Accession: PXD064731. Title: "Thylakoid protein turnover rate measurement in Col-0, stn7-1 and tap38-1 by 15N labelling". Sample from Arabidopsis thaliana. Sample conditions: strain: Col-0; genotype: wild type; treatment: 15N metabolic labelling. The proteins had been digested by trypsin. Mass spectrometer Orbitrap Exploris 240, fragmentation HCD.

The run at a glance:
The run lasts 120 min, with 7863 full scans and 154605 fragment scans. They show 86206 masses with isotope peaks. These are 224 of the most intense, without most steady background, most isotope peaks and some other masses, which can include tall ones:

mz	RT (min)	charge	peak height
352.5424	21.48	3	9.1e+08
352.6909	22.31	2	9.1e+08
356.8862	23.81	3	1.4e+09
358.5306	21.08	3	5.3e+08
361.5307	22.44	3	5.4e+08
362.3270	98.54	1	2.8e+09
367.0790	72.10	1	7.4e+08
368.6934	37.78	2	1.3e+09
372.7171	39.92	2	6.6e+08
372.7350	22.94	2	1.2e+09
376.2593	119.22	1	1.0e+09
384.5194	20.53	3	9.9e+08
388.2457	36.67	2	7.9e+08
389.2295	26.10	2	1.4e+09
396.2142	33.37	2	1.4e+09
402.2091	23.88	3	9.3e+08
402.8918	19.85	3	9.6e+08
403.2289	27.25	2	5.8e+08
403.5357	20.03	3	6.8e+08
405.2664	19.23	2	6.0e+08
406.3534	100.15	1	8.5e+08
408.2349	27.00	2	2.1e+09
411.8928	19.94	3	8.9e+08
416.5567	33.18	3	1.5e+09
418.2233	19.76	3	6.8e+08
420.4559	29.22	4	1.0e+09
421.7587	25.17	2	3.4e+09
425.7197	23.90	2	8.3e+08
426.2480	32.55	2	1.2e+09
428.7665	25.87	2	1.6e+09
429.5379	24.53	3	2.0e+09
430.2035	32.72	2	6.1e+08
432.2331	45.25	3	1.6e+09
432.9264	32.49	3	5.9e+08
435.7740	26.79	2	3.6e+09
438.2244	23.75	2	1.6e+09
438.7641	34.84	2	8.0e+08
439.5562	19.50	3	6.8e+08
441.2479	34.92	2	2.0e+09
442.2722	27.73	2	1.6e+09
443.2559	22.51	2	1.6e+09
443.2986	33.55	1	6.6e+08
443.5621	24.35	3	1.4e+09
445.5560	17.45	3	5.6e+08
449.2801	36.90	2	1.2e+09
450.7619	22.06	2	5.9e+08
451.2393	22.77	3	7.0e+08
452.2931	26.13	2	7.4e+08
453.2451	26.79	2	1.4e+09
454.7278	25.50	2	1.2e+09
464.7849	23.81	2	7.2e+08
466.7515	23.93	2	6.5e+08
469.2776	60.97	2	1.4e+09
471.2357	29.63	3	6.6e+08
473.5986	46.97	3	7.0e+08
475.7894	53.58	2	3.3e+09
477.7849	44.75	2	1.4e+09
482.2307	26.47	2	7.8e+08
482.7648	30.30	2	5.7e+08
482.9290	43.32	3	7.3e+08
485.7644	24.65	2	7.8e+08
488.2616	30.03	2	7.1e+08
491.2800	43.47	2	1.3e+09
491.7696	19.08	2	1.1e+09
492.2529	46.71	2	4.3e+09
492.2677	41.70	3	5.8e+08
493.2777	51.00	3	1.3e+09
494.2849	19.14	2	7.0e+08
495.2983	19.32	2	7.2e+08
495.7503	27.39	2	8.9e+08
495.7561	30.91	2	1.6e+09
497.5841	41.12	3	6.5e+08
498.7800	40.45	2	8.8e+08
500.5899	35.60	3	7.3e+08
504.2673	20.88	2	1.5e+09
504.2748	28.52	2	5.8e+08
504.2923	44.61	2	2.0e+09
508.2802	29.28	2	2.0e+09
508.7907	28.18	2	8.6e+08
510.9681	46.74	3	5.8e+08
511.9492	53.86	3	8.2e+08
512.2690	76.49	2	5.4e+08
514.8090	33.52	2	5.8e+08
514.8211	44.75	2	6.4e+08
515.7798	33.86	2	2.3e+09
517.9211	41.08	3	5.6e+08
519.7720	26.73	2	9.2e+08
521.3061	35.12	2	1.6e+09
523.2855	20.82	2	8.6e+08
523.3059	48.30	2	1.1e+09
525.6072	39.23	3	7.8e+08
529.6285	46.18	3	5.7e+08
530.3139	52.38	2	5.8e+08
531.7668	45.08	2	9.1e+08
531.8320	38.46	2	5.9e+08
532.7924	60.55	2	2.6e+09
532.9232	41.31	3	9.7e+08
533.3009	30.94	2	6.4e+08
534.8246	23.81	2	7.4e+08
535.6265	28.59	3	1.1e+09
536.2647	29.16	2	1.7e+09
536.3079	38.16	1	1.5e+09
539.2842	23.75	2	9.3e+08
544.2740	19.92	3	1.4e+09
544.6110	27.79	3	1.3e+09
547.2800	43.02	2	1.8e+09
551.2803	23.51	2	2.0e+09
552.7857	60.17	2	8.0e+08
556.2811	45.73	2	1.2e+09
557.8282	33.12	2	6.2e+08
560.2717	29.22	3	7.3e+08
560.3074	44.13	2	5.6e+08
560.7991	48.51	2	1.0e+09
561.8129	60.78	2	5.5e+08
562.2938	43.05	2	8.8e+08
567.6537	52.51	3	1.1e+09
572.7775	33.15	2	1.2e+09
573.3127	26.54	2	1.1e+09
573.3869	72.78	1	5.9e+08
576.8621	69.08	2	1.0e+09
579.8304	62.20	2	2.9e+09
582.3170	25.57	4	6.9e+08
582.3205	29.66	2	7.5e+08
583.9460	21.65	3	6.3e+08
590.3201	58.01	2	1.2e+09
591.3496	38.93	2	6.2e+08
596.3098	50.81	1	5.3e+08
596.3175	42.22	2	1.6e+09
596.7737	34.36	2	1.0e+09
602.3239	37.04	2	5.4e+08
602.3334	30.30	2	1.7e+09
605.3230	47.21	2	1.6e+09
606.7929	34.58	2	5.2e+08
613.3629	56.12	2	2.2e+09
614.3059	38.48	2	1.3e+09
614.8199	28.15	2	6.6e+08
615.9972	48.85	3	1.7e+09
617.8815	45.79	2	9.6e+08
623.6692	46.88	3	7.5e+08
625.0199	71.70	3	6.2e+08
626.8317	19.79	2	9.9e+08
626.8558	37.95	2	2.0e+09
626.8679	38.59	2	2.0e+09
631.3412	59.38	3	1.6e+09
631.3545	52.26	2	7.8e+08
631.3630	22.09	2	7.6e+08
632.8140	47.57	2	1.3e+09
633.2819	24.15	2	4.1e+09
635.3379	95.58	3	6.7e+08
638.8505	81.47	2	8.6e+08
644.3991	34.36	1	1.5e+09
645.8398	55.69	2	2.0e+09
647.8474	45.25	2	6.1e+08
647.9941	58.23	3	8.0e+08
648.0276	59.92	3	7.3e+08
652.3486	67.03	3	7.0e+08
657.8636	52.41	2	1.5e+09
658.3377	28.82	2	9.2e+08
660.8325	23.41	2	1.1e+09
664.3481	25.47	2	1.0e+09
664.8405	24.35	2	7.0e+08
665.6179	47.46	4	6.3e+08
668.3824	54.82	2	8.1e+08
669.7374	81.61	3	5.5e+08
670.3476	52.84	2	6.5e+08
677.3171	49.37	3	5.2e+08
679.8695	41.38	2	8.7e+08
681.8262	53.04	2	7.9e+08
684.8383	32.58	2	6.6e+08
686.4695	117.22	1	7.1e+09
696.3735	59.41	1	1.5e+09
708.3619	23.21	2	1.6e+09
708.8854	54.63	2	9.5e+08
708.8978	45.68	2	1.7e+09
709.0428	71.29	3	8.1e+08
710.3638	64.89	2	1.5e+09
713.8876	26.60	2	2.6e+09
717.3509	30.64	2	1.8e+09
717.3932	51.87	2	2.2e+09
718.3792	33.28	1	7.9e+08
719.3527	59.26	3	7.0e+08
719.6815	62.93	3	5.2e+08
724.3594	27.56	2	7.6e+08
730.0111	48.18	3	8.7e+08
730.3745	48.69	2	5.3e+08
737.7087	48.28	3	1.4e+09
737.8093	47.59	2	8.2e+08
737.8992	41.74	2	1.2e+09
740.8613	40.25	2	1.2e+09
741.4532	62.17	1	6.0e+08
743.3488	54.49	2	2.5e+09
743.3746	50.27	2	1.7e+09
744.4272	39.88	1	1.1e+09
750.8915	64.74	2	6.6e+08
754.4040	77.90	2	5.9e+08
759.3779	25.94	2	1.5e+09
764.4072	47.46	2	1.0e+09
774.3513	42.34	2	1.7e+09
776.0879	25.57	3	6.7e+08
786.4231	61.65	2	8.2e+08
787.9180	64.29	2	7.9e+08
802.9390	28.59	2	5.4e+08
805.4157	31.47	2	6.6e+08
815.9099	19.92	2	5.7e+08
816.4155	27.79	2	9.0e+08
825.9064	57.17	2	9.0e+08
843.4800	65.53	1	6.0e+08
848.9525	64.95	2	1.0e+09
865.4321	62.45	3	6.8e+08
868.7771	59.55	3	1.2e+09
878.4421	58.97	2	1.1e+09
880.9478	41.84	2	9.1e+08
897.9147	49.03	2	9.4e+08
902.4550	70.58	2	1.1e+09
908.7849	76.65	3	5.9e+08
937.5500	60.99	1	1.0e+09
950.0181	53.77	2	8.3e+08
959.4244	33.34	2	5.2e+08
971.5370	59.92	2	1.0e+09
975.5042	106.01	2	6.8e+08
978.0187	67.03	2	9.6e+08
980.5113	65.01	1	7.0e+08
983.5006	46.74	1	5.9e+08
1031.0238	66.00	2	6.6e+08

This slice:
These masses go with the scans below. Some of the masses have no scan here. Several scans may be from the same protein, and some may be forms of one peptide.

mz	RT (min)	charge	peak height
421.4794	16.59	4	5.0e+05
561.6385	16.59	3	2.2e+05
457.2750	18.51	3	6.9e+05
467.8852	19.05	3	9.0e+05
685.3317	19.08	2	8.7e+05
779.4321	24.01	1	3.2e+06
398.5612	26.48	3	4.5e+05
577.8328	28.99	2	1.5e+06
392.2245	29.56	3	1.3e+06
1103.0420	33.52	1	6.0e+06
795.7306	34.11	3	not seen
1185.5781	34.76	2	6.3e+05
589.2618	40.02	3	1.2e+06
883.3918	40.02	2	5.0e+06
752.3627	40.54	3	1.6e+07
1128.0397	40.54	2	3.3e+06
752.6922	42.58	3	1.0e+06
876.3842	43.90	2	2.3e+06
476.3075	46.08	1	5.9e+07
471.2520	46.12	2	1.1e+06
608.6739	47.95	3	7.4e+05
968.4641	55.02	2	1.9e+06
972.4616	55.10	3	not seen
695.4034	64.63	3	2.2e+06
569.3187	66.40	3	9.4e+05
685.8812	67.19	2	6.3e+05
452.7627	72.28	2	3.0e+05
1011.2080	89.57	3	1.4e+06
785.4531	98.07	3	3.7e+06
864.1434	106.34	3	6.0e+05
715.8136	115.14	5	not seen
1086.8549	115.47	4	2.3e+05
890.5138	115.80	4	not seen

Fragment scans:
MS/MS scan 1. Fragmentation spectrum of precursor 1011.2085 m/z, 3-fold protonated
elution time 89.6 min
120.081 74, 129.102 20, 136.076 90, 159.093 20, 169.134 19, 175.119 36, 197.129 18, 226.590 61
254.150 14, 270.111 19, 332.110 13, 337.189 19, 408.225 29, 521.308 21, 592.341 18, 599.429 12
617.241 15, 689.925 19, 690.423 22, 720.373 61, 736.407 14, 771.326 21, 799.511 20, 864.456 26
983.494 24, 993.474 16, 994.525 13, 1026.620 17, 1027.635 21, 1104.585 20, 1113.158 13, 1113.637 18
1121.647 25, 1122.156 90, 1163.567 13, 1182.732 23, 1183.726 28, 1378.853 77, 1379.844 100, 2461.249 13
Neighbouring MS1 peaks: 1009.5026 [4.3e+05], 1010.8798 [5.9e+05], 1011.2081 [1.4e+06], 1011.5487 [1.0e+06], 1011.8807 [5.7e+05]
Labelled peaks:
y1 +R	175.119
y5	599.429
y7 +AE	799.511
y9 +N[Deamidated]I	1027.635
y11 +GV	1183.726
y13 +PV	1379.844
y13++	690.423
y23++	1122.156
b6	617.241
y23-H2O++	1113.158
y23-NH3++	1113.637
b8-H2O	771.326
int(PVG)	254.150
int(SDE)	332.110
int(APPA)	337.189
int(PPAAA)	408.225
Peptide: ADSDEVTAPPAAAIAGSQPVGVN[Deamidated]IAELVLVR
Estimated probability: 0.80
Source protein: Ribonuclease TUDOR 1 (TSN1, Q8VZG7), if the peptide is right

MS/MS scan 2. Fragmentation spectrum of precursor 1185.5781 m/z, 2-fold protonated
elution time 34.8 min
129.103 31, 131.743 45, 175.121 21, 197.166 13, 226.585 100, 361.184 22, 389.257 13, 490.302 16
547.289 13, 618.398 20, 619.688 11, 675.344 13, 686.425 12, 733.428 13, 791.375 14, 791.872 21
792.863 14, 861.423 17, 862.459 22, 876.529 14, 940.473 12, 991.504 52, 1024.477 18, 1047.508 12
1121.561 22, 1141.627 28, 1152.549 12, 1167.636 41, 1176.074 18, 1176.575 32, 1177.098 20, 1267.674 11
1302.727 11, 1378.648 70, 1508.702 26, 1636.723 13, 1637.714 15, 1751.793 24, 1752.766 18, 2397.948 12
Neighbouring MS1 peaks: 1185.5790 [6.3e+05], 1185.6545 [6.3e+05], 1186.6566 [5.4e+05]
Labelled peaks:
y1 +R	175.121
y3 +GE	361.184
y5 +SV	547.289
y6 +Q	675.344
y7 +W	861.423
y8 +Y	1024.477
y9 +Q	1152.549
y11 +PE	1378.648
y13 +EE	1636.723
y17++	1047.508
b3 +KFI	389.257
b4 +T	490.302
b5 +K	618.398
b6 +D	733.428
b7 +E	862.459
b8 +E	991.504
b12	1508.702
parent-H2O++	1176.074
parent-NH3++	1176.575
y13 isotope	1637.714
Peptide: KFITKDEEPEQYWQSVGER selected as M+1
Estimated probability: 0.99
Source protein: a variant or close relative of hypothetical protein (AT9943_LOCUS6402, A0A7G2E9W6)

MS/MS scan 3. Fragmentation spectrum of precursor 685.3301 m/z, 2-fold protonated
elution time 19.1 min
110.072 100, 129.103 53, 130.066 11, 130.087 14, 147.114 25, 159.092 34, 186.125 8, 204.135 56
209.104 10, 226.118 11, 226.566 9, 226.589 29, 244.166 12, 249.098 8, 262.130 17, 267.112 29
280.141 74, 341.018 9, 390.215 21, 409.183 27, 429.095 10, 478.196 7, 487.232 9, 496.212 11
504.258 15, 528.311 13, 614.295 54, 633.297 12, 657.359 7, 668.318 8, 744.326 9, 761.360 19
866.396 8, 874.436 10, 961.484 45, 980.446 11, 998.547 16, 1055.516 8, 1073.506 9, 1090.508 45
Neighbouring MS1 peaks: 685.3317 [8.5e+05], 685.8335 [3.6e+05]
Labelled peaks:
y1 +K	147.114
y2 +G	204.135
y3 +W	390.215
y4 +N	504.258
y5 +E	633.297
y6 +Q	761.360
y7 +I	874.436
y8 +S	961.484
y9 +E	1090.508
y10++ +H	614.295
b3 +AAH	280.141
b4 +E	409.183
b5 +S	496.212
b8 +IQE	866.396
b9 +N	980.446
y1-H2O	129.103
y1-NH3	130.087
y2-H2O	186.125
y4-NH3	487.232
y6-NH3	744.326
y9-NH3	1073.506
b3-H2O	262.130
int(AH)	209.104
int(HE-H2O)	249.098
int(HE)	267.112
immonium H	110.072
immonium W	159.092
Peptide: AAHESIQENWGK
Estimated probability: 0.99
Source protein: Omega-6 fatty acid desaturase, chloroplastic (FAD6, P46312)

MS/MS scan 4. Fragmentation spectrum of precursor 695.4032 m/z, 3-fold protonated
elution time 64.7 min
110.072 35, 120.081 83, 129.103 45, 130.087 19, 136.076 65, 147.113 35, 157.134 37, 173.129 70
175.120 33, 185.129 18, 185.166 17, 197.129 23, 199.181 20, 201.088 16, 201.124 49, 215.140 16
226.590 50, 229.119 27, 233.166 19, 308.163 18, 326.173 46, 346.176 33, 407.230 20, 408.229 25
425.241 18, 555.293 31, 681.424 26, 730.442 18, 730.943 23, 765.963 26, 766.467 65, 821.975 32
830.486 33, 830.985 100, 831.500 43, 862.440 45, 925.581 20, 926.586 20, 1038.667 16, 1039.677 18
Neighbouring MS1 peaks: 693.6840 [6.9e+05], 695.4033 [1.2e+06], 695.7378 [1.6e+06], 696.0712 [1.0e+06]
Labelled peaks:
y1 +K	147.113
y8	925.581
y9 +L	1038.667
y13++	730.442
y14++ +A	765.963
y15++ +E	830.486
b3 +[Gln->pyro-Glu]-QIT	326.173
b4 +V	425.241
y1-H2O	129.103
y1-NH3	130.087
y15-NH3++	821.975
b3-H2O	308.163
b4-H2O	407.230
a2	197.129
immonium H	110.072
y13++ isotope	730.943
y8 isotope	926.586
y9 isotope	1039.677
Peptide: [Gln->pyro-Glu]-QITVEAVNAHLDILRPAIK
Estimated probability: 0.90
Source protein: NifU-like protein 1, chloroplastic (NIFU1, Q93W77)

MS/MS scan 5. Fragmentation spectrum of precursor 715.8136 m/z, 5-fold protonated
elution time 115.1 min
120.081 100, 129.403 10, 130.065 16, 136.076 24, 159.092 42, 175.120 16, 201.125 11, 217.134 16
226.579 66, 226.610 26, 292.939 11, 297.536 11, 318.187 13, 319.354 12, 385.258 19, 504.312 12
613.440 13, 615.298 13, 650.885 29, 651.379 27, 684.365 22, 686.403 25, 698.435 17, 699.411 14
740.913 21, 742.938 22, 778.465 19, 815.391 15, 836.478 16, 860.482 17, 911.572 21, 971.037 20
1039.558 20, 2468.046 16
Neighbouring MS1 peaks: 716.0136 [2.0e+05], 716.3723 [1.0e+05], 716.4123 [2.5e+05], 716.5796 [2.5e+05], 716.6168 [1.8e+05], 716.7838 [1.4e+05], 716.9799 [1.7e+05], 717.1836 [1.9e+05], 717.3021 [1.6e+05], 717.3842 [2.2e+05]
Labelled peaks:
y1 +R	175.120
y3 +PI	385.258
y11++	650.885
y12++ +A	686.403
y14++ +AI	778.465
b8	911.572
immonium F	120.081
immonium Y	136.076
immonium W	159.092
Peptide: TPLPYIIIFGM[Oxidation]STPFVILAIAFANGWIKVPIR
Estimated probability: 0.60
Source protein: hypothetical protein (AT9943_LOCUS6402, A0A7G2E9W6), if the peptide is right

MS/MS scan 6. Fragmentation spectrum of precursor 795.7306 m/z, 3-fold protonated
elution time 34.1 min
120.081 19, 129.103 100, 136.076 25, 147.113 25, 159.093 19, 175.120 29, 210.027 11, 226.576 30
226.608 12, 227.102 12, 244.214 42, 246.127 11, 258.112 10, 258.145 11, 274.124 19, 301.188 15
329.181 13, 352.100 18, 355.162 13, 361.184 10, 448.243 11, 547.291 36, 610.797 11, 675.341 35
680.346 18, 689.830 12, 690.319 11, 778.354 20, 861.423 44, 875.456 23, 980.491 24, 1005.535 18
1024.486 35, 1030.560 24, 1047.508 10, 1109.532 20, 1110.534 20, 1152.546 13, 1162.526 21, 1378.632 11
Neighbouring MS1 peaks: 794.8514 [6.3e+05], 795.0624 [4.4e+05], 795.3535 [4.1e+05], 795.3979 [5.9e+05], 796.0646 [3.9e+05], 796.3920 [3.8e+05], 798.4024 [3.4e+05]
Labelled peaks:
y1 +R	175.120
y3 +GE	361.184
y5 +SV	547.291
y6 +Q	675.341
y7 +W	861.423
y8 +Y	1024.486
y9 +Q	1152.546
y11 +PE	1378.632
y11++	689.830
b8	1005.535
b11++ +PEQ	680.346
b5-NH3++	301.188
int(PEQ)	355.162
immonium F	120.081
immonium Y	136.076
immonium W	159.093
Peptide: KFITKEEEPEQYWQSVGER selected as M+2
Estimated probability: 0.90
Source protein: hypothetical protein (AT9943_LOCUS6402, A0A7G2E9W6)

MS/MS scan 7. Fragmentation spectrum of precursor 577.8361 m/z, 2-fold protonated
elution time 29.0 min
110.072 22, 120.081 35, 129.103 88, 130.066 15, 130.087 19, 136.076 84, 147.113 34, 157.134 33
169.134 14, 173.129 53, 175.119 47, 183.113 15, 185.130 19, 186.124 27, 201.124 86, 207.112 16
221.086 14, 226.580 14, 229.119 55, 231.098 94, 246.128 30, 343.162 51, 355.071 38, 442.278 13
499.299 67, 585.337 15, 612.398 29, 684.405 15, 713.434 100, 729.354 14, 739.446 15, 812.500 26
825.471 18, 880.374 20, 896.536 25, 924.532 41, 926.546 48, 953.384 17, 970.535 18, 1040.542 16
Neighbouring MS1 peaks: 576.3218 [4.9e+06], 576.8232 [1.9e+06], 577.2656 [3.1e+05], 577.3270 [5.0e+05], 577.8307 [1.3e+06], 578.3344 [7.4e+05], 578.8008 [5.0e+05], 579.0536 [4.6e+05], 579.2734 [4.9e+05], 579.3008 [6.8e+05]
Labelled peaks:
y1 +R	175.119
y4 +PAV	442.278
y5 +G	499.299
y7 +TL	713.434
y8 +V	812.500
y9 +N	926.546
b2 +VE	229.119
b3 +N	343.162
a2	201.124
Peptide: VENVTLGPAVR
Estimated probability: 0.90
Source protein: Small ribosomal subunit protein uS11x (RPS14C, P42036)

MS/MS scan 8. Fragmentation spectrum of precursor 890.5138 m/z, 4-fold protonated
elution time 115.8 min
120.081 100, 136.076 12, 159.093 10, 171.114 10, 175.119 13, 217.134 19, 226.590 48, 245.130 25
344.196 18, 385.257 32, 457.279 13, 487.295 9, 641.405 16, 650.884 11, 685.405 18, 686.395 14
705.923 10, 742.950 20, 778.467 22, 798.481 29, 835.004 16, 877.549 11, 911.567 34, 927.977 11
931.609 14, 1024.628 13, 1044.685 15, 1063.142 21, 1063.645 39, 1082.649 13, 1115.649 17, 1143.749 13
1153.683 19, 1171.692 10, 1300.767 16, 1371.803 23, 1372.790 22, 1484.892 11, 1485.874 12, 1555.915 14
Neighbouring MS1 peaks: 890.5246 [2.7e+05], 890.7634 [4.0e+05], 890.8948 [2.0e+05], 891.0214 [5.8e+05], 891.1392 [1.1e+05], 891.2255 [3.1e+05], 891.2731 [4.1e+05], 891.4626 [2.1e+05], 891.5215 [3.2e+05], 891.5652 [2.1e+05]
Labelled peaks:
y1 +R	175.119
y3 +PI	385.257
y9	1082.649
y10 +A	1153.683
y11 +F	1300.767
y11++	650.884
y12 +A	1371.803
y12++	686.395
y13 +I	1484.892
y13++	742.950
y14 +A	1555.915
y14++	778.467
y15++ +L	835.004
y19++	1063.142
b6	685.405
b7 +I	798.481
b8 +I	911.567
b10 +FG	1115.649
y25-NH3++	1372.790
y27-NH3++	1485.874
a2	171.114
int(PF-CO)	217.134
int(PF)	245.130
int(PFV)	344.196
int(LPYI)	487.295
int(PFVILA)	641.405
immonium F	120.081
immonium Y	136.076
immonium W	159.093
y19++ isotope	1063.645
Peptide: TPLPYIIIFGMSTPFVILAIAFANGWIKVPIR
Estimated probability: 0.90
Source protein: hypothetical protein (AT9943_LOCUS6402, A0A7G2E9W6)

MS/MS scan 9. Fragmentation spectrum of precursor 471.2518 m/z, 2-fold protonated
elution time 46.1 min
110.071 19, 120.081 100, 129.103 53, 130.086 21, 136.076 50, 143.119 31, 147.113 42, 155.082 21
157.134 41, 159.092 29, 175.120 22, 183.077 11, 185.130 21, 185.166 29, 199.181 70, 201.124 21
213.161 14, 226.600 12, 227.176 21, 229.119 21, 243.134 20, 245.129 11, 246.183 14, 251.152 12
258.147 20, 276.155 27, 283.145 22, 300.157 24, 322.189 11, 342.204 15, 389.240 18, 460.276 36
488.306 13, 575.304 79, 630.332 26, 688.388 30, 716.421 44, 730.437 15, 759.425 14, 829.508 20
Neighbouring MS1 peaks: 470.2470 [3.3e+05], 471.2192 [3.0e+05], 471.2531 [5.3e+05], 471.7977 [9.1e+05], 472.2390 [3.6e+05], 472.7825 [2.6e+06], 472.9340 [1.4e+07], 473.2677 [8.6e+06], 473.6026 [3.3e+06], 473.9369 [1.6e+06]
Labelled peaks:
y1 +K	147.113
y2 +E	276.155
y3 +L	389.240
y4 +A	460.276
y5 +D	575.304
y6 +L	688.388
y7 +A	759.425
b2 +[Gln->pyro-Glu]-QA	183.077
y1-H2O	129.103
y1-NH3	130.086
y2-H2O	258.147
a2	155.082
int(ALD)	300.157
Peptide: [Gln->pyro-Glu]-QAALDALEK
Estimated probability: 0.99
Source protein: Ribonuclease TUDOR 1 (TSN1, Q8VZG7) (or a close relative)

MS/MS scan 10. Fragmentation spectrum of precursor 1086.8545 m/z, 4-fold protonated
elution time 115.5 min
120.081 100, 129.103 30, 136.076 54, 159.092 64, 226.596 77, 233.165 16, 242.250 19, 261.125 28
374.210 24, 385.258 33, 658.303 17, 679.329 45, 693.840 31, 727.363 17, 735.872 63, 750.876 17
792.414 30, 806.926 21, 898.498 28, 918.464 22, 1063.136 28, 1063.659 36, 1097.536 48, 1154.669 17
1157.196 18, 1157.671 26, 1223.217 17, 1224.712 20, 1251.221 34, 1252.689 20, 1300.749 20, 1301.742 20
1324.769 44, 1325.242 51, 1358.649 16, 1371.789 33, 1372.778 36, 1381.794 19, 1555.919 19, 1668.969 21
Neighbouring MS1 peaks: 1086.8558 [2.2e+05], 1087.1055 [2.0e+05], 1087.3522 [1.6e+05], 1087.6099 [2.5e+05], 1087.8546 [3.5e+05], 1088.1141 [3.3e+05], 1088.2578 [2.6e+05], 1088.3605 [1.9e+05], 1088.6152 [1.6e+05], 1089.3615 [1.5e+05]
Relative to scan 8, the neutral mass is about 785.36 Da heavier. The peaks in common include that scan's y3, y11, y12, y14 and y19++.
Labelled peaks:
y3 +PIR	385.258
y11	1300.749
y12 +A	1371.789
y14 +AI	1555.919
y15 +L	1668.969
y19++	1063.136
y21++ +ST	1157.196
y23++ +GM	1251.221
y24++ +F	1324.769
b10	1097.536
b12++ +PY	679.329
b13++ +I	735.872
b14++ +I	792.414
y25-NH3++	1372.778
b13-NH3++	727.363
int(PY)	261.125
int(LPY)	374.210
immonium F	120.081
immonium Y	136.076
immonium W	159.092
y11 isotope	1301.742
Peptide: EGENPMKTPLPYIIIFGMSTPFVILAIAFANGWIKVPIR
Estimated probability: 0.90
Source protein: hypothetical protein (AT9943_LOCUS6402, A0A7G2E9W6)

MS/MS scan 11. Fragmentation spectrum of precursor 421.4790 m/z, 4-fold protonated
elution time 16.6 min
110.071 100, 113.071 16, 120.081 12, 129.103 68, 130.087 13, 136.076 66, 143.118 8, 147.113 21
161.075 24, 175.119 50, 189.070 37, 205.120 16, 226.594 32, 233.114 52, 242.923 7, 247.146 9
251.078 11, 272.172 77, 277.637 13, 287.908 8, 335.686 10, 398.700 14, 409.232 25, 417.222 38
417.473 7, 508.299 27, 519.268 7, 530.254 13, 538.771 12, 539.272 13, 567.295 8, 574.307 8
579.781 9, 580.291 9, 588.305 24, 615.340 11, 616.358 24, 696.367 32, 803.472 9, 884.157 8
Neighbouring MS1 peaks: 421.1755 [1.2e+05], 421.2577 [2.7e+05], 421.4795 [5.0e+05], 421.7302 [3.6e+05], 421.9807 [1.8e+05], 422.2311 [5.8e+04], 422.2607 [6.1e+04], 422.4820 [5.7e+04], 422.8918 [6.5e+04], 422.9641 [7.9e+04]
Labelled peaks:
y1 +R	175.119
y2 +P	272.172
y3 +H	409.232
y3++	205.120
y4 +V	508.299
y11++	616.358
y12++ +C[Carbamidomethyl]	696.367
b9++	538.771
b10++ +V	588.305
b9-NH3++	530.254
parent-NH3++++	417.222
immonium H	110.071
immonium Y	136.076
parent-NH3++++ isotope	417.473
b9++ isotope	539.272
Peptide: KYC[Carbamidomethyl]VRPNTGVVHPR
Estimated probability: 0.99
Source protein: Vesicle-associated protein 1-2 (PVA12, Q9SHC8)

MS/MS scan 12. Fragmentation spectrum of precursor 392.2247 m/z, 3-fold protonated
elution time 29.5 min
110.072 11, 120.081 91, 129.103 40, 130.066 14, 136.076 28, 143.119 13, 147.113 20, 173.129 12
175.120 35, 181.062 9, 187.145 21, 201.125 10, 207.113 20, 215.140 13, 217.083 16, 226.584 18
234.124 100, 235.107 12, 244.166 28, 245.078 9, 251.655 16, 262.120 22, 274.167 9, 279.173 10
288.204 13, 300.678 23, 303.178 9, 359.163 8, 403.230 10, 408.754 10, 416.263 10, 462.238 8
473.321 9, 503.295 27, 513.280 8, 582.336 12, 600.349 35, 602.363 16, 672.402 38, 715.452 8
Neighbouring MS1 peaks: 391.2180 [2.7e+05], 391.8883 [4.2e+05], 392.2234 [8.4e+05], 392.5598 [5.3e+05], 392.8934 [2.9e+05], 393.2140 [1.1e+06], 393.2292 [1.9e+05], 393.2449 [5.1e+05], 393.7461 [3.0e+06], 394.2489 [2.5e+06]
Labelled peaks:
y1 +R	175.120
y2 +Q	303.178
y3 +L	416.263
y4 +S	503.295
y5 +P	600.349
y5++	300.678
b4	462.238
y5-H2O	582.336
immonium F	120.081
Peptide: AKDFLPSLQR
Estimated probability: 0.99
Source protein: Ribonuclease TUDOR 1 (TSN1, Q8VZG7) (or a close relative)

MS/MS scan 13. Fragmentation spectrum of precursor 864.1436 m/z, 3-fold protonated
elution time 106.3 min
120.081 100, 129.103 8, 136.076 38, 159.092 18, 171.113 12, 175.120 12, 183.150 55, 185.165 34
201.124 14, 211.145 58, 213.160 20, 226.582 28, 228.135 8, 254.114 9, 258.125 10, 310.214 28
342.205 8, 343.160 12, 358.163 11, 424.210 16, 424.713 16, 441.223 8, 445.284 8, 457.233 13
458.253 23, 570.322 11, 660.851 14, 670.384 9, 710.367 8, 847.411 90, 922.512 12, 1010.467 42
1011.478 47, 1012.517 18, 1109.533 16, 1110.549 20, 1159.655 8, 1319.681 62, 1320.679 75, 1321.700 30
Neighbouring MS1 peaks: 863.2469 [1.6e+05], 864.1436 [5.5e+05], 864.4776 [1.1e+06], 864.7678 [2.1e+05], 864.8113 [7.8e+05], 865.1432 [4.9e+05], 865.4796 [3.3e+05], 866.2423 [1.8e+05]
Labelled peaks:
y1 +R	175.120
y3 +PW	458.253
y6 +PYE	847.411
y6++	424.210
y7 +Y	1010.467
y8 +V	1109.533
y10 +PL	1319.681
b2 +LV	213.160
b3 +E	342.205
b4 +D	457.233
b5 +I	570.322
y3-NH3	441.223
a2	185.165
int(LP-CO)	183.150
int(LP)	211.145
int(PLV)	310.214
int(EDI)	358.163
int(LAFL)	445.284
immonium F	120.081
immonium Y	136.076
immonium W	159.092
y6++ isotope	424.713
y7 isotope	1011.478
y10 isotope	1320.679
Peptide: LVEDIVGTLAFLPLVYPYEPWR
Estimated probability: 0.90
Source protein: Omega-6 fatty acid desaturase, chloroplastic (FAD6, P46312)

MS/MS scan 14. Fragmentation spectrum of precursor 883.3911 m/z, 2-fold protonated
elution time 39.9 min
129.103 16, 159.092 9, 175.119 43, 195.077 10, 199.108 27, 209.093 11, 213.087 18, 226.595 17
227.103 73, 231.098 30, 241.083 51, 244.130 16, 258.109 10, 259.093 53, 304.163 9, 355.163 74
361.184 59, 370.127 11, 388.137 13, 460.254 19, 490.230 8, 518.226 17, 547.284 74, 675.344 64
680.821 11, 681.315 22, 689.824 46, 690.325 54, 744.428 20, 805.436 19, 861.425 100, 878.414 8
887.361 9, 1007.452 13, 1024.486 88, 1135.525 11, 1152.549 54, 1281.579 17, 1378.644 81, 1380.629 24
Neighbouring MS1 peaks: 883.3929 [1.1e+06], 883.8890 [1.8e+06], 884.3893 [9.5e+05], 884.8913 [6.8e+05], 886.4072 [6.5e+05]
Labelled peaks:
y1 +R	175.119
y2 +E	304.163
y3 +G	361.184
y4 +V	460.254
y5 +S	547.284
y6 +Q	675.344
y7 +W	861.425
y8 +Y	1024.486
y9 +Q	1152.549
y10 +E	1281.579
y11 +P	1378.644
y11++	689.824
b2 +EE	259.093
b3 +E	388.137
y8-NH3	1007.452
y9-NH3	1135.525
y11-H2O++	680.821
y11-NH3++	681.315
b2-H2O	241.083
b3-H2O	370.127
a2	231.098
int(EP-CO)	199.108
int(EP-H2O)	209.093
int(EP)	227.103
int(SVG)	244.130
int(EQ)	258.109
int(PEQ)	355.163
int(PEQY)	518.226
immonium W	159.092
y11++ isotope	690.325
Peptide: EEEPEQYWQSVGER
Estimated probability: 0.99
Source protein: hypothetical protein (AT9943_LOCUS6402, A0A7G2E9W6)

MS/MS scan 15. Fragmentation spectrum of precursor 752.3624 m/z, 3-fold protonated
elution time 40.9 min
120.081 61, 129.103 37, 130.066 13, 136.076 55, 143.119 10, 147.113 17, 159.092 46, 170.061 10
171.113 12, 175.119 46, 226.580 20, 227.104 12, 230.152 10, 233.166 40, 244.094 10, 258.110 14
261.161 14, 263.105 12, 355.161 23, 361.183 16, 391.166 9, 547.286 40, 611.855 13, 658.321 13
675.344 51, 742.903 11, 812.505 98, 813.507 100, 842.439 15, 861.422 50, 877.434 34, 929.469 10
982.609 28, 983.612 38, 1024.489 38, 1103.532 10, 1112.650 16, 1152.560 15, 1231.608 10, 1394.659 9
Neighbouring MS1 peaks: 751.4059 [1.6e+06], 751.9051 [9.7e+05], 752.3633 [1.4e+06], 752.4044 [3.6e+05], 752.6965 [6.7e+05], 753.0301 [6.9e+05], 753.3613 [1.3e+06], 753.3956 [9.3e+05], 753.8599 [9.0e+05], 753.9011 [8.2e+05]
Against scan 14, the neutral mass is about 489.30 Da heavier. Shared peaks include scan 14's y1, y3, y5, y6, y7, y8 and y9. Moved by the same mass: scan 14's b3 to 877.434 (b7 here).
Labelled peaks:
y1 +R	175.119
y3 +GE	361.183
y5 +SV	547.286
y6 +Q	675.344
y7 +W	861.422
y8 +Y	1024.489
y9 +Q	1152.560
b2 +FI	261.161
b7	877.434
b9 +PE	1103.532
b11 +QY	1394.659
y6-NH3	658.321
a2	233.166
int(EP)	227.104
int(TK)	230.152
int(EQ)	258.110
int(PEQ)	355.161
immonium F	120.081
immonium Y	136.076
immonium W	159.092
Peptide: FITKEEEPEQYWQSVGER
Estimated probability: 0.99
Source protein: hypothetical protein (AT9943_LOCUS6402, A0A7G2E9W6)

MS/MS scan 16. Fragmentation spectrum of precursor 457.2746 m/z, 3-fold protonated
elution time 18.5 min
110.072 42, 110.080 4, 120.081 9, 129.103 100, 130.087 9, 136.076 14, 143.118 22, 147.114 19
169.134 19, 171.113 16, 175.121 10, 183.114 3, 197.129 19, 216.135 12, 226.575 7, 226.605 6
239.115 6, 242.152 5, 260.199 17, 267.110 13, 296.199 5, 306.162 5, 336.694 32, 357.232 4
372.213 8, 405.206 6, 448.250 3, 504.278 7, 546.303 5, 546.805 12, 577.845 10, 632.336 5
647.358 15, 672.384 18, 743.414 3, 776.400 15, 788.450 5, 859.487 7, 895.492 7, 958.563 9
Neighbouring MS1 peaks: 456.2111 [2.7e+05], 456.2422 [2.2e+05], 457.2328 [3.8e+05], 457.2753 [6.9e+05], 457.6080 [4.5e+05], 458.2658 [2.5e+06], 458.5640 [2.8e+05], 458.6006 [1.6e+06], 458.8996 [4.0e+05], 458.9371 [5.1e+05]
Labelled peaks:
y1 +K	147.114
y2 +I	260.199
y7	788.450
y8 +A	859.487
y9 +V	958.563
y11++ +PV	577.845
b2 +SK	216.135
y1-H2O	129.103
y1-NH3	130.087
b11-H2O++	546.805
Peptide: SKPVVAAVDKDIK
Estimated probability: 0.98
Source protein: peptidyl-tRNA hydrolase (AT9943_LOCUS19344, A0A7G2FBD9)

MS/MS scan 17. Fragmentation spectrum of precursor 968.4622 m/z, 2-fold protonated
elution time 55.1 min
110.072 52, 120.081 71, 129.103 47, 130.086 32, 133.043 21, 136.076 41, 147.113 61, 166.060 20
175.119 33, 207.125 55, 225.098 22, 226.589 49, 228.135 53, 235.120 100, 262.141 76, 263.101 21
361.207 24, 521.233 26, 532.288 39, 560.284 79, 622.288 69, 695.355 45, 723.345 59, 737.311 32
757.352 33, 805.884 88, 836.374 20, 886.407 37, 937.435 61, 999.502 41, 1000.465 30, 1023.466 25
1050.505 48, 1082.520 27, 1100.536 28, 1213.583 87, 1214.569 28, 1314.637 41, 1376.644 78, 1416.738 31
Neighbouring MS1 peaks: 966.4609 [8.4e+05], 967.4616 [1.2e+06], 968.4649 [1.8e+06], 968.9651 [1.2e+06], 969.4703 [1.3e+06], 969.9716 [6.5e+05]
Labelled peaks:
y1 +K	147.113
y2 +D	262.141
y3 +V	361.207
y4 +C[Carbamidomethyl]	521.233
y5 +T	622.288
y6 +D	737.311
y7 +V	836.374
y8 +T	937.435
y9 +L	1050.505
y10 +Y	1213.583
y11 +Y	1376.644
y12++ +H	757.352
y13++ +P	805.884
b5	560.284
b6 +Y	723.345
b7 +Y	886.407
b8 +L	999.502
b9 +T	1100.536
b11 +VD	1314.637
y1-H2O	129.103
y1-NH3	130.086
b9-H2O	1082.520
a5	532.288
a6	695.355
int(PH-CO)	207.125
int(PH)	235.120
immonium H	110.072
immonium C(cam)	133.043
immonium Y	136.076
Peptide: [Gln->pyro-Glu]-QTIPHYYLTVDTC[Carbamidomethyl]VDK
Estimated probability: 0.99
Source protein: Dihydrolipoyllysine-residue acetyltransferase component 2 of pyruvate dehydrogenase complex, mitochondrial (At3g13930, Q8RWN9) (or a close relative)

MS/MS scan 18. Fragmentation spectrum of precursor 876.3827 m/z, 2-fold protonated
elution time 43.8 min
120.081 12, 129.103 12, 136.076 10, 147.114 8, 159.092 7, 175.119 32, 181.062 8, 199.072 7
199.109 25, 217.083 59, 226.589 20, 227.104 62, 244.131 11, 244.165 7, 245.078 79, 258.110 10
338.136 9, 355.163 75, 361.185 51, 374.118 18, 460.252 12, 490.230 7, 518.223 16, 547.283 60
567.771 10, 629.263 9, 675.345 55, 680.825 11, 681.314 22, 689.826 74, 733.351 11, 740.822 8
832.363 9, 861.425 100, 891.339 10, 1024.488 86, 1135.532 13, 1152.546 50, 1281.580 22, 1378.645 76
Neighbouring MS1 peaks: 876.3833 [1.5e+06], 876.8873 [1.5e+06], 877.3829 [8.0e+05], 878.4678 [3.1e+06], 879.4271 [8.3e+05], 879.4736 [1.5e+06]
Labelled peaks:
y1 +R	175.119
y3 +GE	361.185
y4 +V	460.252
y5 +S	547.283
y6 +Q	675.345
y7 +W	861.425
y8 +Y	1024.488
y9 +Q	1152.546
y10 +E	1281.580
y11 +P	1378.645
y11++	689.826
b2 +DE	245.078
b3 +E	374.118
b7	891.339
y9-H2O++	567.771
y11-H2O++	680.825
y11-NH3++	681.314
a2	217.083
int(EP-CO)	199.109
int(EP)	227.104
int(SVG)	244.131
int(EQ)	258.110
int(PEQ)	355.163
int(PEQY)	518.223
int(PEQYWQ)	832.363
immonium Y	136.076
immonium W	159.092
Peptide: DEEPEQYWQSVGER
Estimated probability: 0.99
Source protein: a variant or close relative of hypothetical protein (AT9943_LOCUS6402, A0A7G2E9W6)

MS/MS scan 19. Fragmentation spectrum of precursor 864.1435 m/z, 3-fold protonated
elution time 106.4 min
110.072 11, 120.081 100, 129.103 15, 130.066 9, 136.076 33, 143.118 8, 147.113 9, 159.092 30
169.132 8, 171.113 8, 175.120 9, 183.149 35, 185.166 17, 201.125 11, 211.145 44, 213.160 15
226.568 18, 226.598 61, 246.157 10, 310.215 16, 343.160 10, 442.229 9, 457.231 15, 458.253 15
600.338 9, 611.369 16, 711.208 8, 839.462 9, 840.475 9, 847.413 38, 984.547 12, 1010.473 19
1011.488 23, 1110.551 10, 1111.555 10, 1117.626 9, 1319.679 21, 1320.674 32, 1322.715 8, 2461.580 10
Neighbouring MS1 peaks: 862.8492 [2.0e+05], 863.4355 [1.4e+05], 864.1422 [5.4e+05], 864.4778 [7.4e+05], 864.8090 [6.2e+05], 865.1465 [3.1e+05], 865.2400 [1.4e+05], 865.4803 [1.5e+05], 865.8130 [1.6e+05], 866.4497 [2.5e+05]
The same precursor as scan 13 and at about the same time. Shared peaks include that scan's b2, b4, y1, y3, y6, y7 and y10.
Labelled peaks:
y1 +R	175.120
y3 +PW	458.253
y6 +PYE	847.413
y7 +Y	1010.473
y10 +PLV	1319.679
b2 +LV	213.160
b4 +ED	457.231
a2	185.166
int(LP-CO)	183.149
int(LP)	211.145
int(PLV)	310.215
immonium F	120.081
immonium Y	136.076
immonium W	159.092
y10 isotope	1320.674
Peptide: LVEDIVGTLAFLPLVYPYEPWR
Estimated probability: 0.90
Source protein: Omega-6 fatty acid desaturase, chloroplastic (FAD6, P46312)

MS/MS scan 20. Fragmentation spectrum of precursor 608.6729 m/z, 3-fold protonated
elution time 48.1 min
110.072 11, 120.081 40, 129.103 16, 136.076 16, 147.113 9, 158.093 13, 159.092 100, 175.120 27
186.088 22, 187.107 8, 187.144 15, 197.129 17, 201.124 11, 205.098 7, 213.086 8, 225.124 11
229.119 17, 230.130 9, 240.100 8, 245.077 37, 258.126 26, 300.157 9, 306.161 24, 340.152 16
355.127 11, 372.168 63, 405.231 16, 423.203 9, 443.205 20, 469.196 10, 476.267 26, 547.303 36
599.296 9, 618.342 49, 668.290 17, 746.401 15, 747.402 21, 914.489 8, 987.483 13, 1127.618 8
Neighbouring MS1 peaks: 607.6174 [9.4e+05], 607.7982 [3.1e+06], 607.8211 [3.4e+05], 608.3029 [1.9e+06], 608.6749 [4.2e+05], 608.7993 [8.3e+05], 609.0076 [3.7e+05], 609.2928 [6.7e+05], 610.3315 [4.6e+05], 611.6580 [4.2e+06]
Labelled peaks:
y1 +K	147.113
y10	1127.618
b2 +LD	229.119
b3 +A	300.157
y1-H2O	129.103
y2-NH3	187.107
a2	201.124
Peptide: LDAAAAALNDLSLRPQGK
Estimated probability: 0.60
Source protein: Prefoldin subunit 5 (PFD5, P57742), if the peptide is right

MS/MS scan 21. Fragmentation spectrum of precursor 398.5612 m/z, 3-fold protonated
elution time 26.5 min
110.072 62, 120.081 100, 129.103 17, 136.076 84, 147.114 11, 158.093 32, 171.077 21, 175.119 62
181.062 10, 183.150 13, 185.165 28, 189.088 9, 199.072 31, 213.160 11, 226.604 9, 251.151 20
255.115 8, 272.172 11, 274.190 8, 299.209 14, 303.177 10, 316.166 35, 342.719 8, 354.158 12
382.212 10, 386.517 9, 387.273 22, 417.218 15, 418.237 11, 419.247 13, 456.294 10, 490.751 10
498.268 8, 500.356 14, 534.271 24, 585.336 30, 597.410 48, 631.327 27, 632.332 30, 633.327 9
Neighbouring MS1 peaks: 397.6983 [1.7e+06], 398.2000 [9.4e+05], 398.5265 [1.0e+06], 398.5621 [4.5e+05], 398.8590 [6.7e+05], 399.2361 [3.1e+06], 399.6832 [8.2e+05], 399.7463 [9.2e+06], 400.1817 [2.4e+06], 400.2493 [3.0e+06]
Labelled peaks:
y1 +R	175.119
y3 +AG	303.177
y6 +TID	632.332
y1-NH3	158.093
a2	183.150
immonium H	110.072
Peptide: LPTHITIDAGR
Estimated probability: 0.60
Source protein: peptidyl-tRNA hydrolase (AT9943_LOCUS19344, A0A7G2FBD9), if the peptide is right

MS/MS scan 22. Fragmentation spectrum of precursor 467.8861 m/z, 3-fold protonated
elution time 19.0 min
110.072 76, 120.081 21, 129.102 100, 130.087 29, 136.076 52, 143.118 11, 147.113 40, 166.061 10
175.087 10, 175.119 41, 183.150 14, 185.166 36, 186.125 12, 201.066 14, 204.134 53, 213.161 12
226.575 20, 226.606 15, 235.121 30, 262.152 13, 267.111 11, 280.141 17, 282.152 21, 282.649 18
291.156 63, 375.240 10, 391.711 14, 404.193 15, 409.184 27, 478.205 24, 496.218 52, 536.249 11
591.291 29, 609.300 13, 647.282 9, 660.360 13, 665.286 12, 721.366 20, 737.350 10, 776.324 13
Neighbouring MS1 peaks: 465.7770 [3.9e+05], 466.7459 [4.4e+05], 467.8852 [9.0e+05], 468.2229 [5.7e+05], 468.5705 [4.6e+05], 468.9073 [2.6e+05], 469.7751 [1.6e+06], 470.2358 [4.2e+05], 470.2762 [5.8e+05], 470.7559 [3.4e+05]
Against scan 3, this peptide measures about 31.99 Da heavier. Shared peaks include that scan's b3, b4, b5, y1 and y2. Moved by the same mass: scan 3's y4 to 536.249, y5 to 665.286.
Labelled peaks:
y1 +K	147.113
y2 +G	204.134
y4 +NW[Dioxidation]	536.249
y5 +E	665.286
b3 +AAH	280.141
b4 +E	409.184
b5 +S	496.218
b6 +I	609.300
b7 +Q	737.350
y1-H2O	129.102
y1-NH3	130.087
y2-H2O	186.125
y3-H2O	404.193
y5-H2O	647.282
y6-NH3	776.324
b5-H2O	478.205
b6-H2O	591.291
int(HE)	267.111
immonium H	110.072
Peptide: AAHESIQENW[Dioxidation]GK
Estimated probability: 0.90
Source protein: Omega-6 fatty acid desaturase, chloroplastic (FAD6, P46312)

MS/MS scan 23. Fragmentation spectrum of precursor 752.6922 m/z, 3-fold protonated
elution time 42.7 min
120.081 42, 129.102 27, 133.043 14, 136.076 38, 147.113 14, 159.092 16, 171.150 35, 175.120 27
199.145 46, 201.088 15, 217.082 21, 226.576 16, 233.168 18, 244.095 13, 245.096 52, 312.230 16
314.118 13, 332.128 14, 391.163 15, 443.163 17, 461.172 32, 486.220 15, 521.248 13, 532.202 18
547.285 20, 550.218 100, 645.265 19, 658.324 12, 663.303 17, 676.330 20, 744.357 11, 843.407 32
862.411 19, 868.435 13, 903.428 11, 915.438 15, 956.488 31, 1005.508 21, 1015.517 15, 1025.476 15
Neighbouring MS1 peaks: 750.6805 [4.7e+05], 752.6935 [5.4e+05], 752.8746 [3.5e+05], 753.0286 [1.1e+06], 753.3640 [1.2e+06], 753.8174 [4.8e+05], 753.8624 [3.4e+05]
Relative to scan 15, this peptide measures about 0.99 Da heavier. Shared peaks include scan 15's y1 and y5. Moved by the same mass: scan 15's y6 to 676.330, y7 to 862.411, y8 to 1025.476.
Labelled peaks:
y1 +R	175.120
y5	547.285
y6 +Q[Deamidated]	676.330
y7 +W	862.411
y8 +Y	1025.476
y6-H2O	658.324
a2	233.168
immonium F	120.081
immonium Y	136.076
immonium W	159.092
Peptide: FITKEEEPEQYWQ[Deamidated]SVGER
Estimated probability: 0.90
Source protein: hypothetical protein (AT9943_LOCUS6402, A0A7G2E9W6)

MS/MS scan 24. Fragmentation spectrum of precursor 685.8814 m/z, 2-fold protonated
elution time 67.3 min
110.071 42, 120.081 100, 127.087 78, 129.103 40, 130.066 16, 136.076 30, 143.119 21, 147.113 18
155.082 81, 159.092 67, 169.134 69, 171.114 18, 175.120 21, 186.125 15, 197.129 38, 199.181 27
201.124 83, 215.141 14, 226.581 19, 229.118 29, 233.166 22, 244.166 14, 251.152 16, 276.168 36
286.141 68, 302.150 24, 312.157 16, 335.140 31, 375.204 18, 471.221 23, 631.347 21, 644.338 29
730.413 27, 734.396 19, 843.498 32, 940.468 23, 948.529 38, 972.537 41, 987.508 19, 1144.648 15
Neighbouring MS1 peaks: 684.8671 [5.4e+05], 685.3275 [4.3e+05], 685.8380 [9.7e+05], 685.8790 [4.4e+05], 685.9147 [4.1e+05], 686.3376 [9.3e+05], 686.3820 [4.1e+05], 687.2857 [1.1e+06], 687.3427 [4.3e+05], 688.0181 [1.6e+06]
Labelled peaks:
y1 +K	147.113
y6	631.347
y7 +V	730.413
y8 +L	843.498
y9 +E	972.537
b2 +DL	229.118
b3 +G	286.141
y1-H2O	129.103
a2	201.124
Peptide: DLGLELVENGLAK
Estimated probability: 0.99
Source protein: Ribonuclease TUDOR 1 (TSN1, Q8VZG7) (or a close relative)

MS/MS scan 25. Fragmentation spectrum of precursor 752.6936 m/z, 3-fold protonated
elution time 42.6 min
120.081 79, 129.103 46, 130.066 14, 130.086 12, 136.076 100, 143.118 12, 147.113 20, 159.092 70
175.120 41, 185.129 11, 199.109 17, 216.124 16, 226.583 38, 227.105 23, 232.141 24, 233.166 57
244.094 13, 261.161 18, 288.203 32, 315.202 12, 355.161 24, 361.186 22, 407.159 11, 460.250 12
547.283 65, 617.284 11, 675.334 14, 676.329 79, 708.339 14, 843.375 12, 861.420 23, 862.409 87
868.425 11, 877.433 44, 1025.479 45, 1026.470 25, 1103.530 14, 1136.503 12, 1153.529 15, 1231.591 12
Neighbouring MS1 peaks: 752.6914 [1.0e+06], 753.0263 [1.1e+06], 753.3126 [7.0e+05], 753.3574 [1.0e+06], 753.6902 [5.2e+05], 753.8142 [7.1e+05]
The same precursor as scan 23 and at about the same time. The peaks in common include that scan's y1, y5, y6, y7 and y8.
Labelled peaks:
y1 +R	175.120
y3 +GE	361.186
y4 +V	460.250
y5 +S	547.283
y6 +Q[Deamidated]	676.329
y7 +W	862.409
y8 +Y	1025.479
y9 +Q	1153.529
b2 +FI	261.161
b7	877.433
b9 +PE	1103.530
b10 +Q	1231.591
y9-NH3	1136.503
a2	233.166
int(EP-CO)	199.109
int(EP)	227.105
int(PEQ)	355.161
immonium F	120.081
immonium Y	136.076
immonium W	159.092
Peptide: FITKEEEPEQYWQ[Deamidated]SVGER
Estimated probability: 0.99
Source protein: hypothetical protein (AT9943_LOCUS6402, A0A7G2E9W6)

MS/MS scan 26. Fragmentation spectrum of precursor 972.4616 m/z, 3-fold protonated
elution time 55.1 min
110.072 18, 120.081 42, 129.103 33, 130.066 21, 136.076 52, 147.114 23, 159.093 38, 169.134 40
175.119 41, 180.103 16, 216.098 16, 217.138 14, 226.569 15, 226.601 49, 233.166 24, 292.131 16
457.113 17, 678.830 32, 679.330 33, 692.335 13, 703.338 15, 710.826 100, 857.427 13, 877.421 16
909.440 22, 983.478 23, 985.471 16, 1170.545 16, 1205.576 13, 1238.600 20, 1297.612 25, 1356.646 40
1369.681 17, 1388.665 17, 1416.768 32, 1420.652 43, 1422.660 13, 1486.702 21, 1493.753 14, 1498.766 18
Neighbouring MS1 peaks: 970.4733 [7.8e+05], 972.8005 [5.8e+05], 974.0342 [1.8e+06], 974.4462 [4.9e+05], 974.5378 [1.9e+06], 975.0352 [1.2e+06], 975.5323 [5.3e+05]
Labelled peaks:
y1 +R	175.119
y6	692.335
y12	1420.652
y12++	710.826
b2 +TN	216.098
b9	983.478
b11 +WQ	1297.612
y12-CH4SO	1356.646
y12-CH4SO++	678.830
b6-NH3	679.330
immonium H	110.072
immonium F	120.081
immonium W	159.093
Peptide: TNMLVHDTAWQPVPPEEFESSPVM[Oxidation]R selected as M+2
Estimated probability: 0.60
Source protein: Omega-6 fatty acid desaturase, chloroplastic (FAD6, P46312), if the peptide is right

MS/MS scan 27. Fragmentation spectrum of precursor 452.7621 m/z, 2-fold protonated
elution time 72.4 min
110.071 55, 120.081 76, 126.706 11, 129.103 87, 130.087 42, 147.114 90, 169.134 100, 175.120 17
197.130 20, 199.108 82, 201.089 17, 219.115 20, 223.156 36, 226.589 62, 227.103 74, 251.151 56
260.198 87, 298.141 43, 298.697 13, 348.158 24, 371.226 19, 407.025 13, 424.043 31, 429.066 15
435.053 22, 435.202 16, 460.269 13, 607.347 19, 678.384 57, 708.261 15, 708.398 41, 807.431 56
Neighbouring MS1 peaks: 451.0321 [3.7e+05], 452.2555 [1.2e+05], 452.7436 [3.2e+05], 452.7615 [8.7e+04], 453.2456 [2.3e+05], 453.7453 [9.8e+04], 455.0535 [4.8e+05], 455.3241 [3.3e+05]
Labelled peaks: -
Peptide: not identified

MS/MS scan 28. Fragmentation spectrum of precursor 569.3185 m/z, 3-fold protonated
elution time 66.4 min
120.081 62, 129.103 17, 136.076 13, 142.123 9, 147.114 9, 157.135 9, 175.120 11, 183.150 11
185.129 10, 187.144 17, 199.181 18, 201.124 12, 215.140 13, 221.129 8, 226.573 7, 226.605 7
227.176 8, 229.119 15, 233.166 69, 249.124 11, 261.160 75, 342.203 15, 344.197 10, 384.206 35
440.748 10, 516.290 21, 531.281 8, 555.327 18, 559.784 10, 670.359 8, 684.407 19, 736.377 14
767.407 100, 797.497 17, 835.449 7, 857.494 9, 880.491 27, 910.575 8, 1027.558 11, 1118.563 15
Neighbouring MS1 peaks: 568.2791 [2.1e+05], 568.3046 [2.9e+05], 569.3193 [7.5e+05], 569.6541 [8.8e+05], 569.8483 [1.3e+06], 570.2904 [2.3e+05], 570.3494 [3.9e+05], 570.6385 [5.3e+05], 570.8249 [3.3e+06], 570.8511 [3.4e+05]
Labelled peaks:
y1 +K	147.114
y3++ +FF	221.129
y6 +SAH	736.377
y7 +V	835.449
y9++ +PE	531.281
y10 +G	1118.563
y10++	559.784
b2 +IT	215.140
y1-H2O	129.103
b3-H2O	344.197
a2	187.144
immonium F	120.081
Peptide: ITFLIGPEVSAHFFK
Estimated probability: 0.99
Source protein: Sterol 14-demethylase (CYP51G1, Q9SAA9)

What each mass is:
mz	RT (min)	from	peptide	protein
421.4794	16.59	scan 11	KYC[Carbamidomethyl]VRPNTGVVHPR	PVA12
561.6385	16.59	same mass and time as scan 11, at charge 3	KYC[Carbamidomethyl]VRPNTGVVHPR	PVA12
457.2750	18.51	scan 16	SKPVVAAVDKDIK	peptidyl-tRNA hydrolase (A0A7G2FBD9)
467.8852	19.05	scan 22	AAHESIQENW[Dioxidation]GK	FAD6
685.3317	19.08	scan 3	AAHESIQENWGK	FAD6
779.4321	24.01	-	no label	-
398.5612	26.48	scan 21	LPTHITIDAGR (uncertain)	peptidyl-tRNA hydrolase (A0A7G2FBD9), if the peptide is right
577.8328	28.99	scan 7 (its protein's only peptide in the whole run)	VENVTLGPAVR	RPS14C (rests on one peptide)
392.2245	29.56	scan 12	AKDFLPSLQR	TSN1 (or a close relative)
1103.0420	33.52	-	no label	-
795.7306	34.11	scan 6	KFITKEEEPEQYWQSVGER selected as M+2	hypothetical protein (A0A7G2E9W6)
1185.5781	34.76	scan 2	KFITKDEEPEQYWQSVGER selected as M+1	a variant or close relative of hypothetical protein (A0A7G2E9W6)
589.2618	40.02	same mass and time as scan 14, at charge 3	EEEPEQYWQSVGER	hypothetical protein (A0A7G2E9W6)
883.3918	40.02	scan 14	EEEPEQYWQSVGER	hypothetical protein (A0A7G2E9W6)
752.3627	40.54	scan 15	FITKEEEPEQYWQSVGER	hypothetical protein (A0A7G2E9W6)
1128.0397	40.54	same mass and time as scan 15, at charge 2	FITKEEEPEQYWQSVGER	hypothetical protein (A0A7G2E9W6)
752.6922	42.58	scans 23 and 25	FITKEEEPEQYWQ[Deamidated]SVGER	hypothetical protein (A0A7G2E9W6)
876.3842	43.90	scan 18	DEEPEQYWQSVGER	a variant or close relative of hypothetical protein (A0A7G2E9W6)
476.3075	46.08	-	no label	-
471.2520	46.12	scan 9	[Gln->pyro-Glu]-QAALDALEK	TSN1 (or a close relative)
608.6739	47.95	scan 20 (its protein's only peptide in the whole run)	LDAAAAALNDLSLRPQGK (uncertain)	PFD5, if the peptide is right (rests on one peptide)
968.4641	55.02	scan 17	[Gln->pyro-Glu]-QTIPHYYLTVDTC[Carbamidomethyl]VDK	At3g13930 (or a close relative)
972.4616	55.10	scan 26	TNMLVHDTAWQPVPPEEFESSPVM[Oxidation]R selected as M+2 (uncertain)	FAD6, if the peptide is right
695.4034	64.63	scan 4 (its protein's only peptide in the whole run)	[Gln->pyro-Glu]-QITVEAVNAHLDILRPAIK	NIFU1 (rests on one peptide)
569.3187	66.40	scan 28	ITFLIGPEVSAHFFK	CYP51G1
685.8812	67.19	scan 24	DLGLELVENGLAK	TSN1 (or a close relative)
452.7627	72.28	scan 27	no label	-
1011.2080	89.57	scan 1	ADSDEVTAPPAAAIAGSQPVGVN[Deamidated]IAELVLVR (uncertain)	TSN1, if the peptide is right
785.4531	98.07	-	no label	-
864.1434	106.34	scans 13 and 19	LVEDIVGTLAFLPLVYPYEPWR	FAD6
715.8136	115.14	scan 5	TPLPYIIIFGM[Oxidation]STPFVILAIAFANGWIKVPIR (uncertain)	hypothetical protein (A0A7G2E9W6), if the peptide is right
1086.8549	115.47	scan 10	EGENPMKTPLPYIIIFGMSTPFVILAIAFANGWIKVPIR	hypothetical protein (A0A7G2E9W6)
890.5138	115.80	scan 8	TPLPYIIIFGMSTPFVILAIAFANGWIKVPIR	hypothetical protein (A0A7G2E9W6)

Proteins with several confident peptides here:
- Scans 2, 6, 8, 10, 14, 15, 18, 23 and 25: 7 peptides of hypothetical protein (AT9943_LOCUS6402, A0A7G2E9W6) or of its close relatives. Scan 5 may belong here too.
- Scans 3, 13, 19 and 22: 2 peptides of Omega-6 fatty acid desaturase, chloroplastic (FAD6, P46312). These scans cover residues 183-204 and 383-394 of its 448 residues. Scan 26 may belong here too.
- Scans 9, 12 and 24: 3 peptides of Ribonuclease TUDOR 1 (TSN1, Q8VZG7). These scans cover residues 318-330, 576-585 and 947-955 of its 991 residues. Each could also come from a close relative. Scan 1 may belong here too.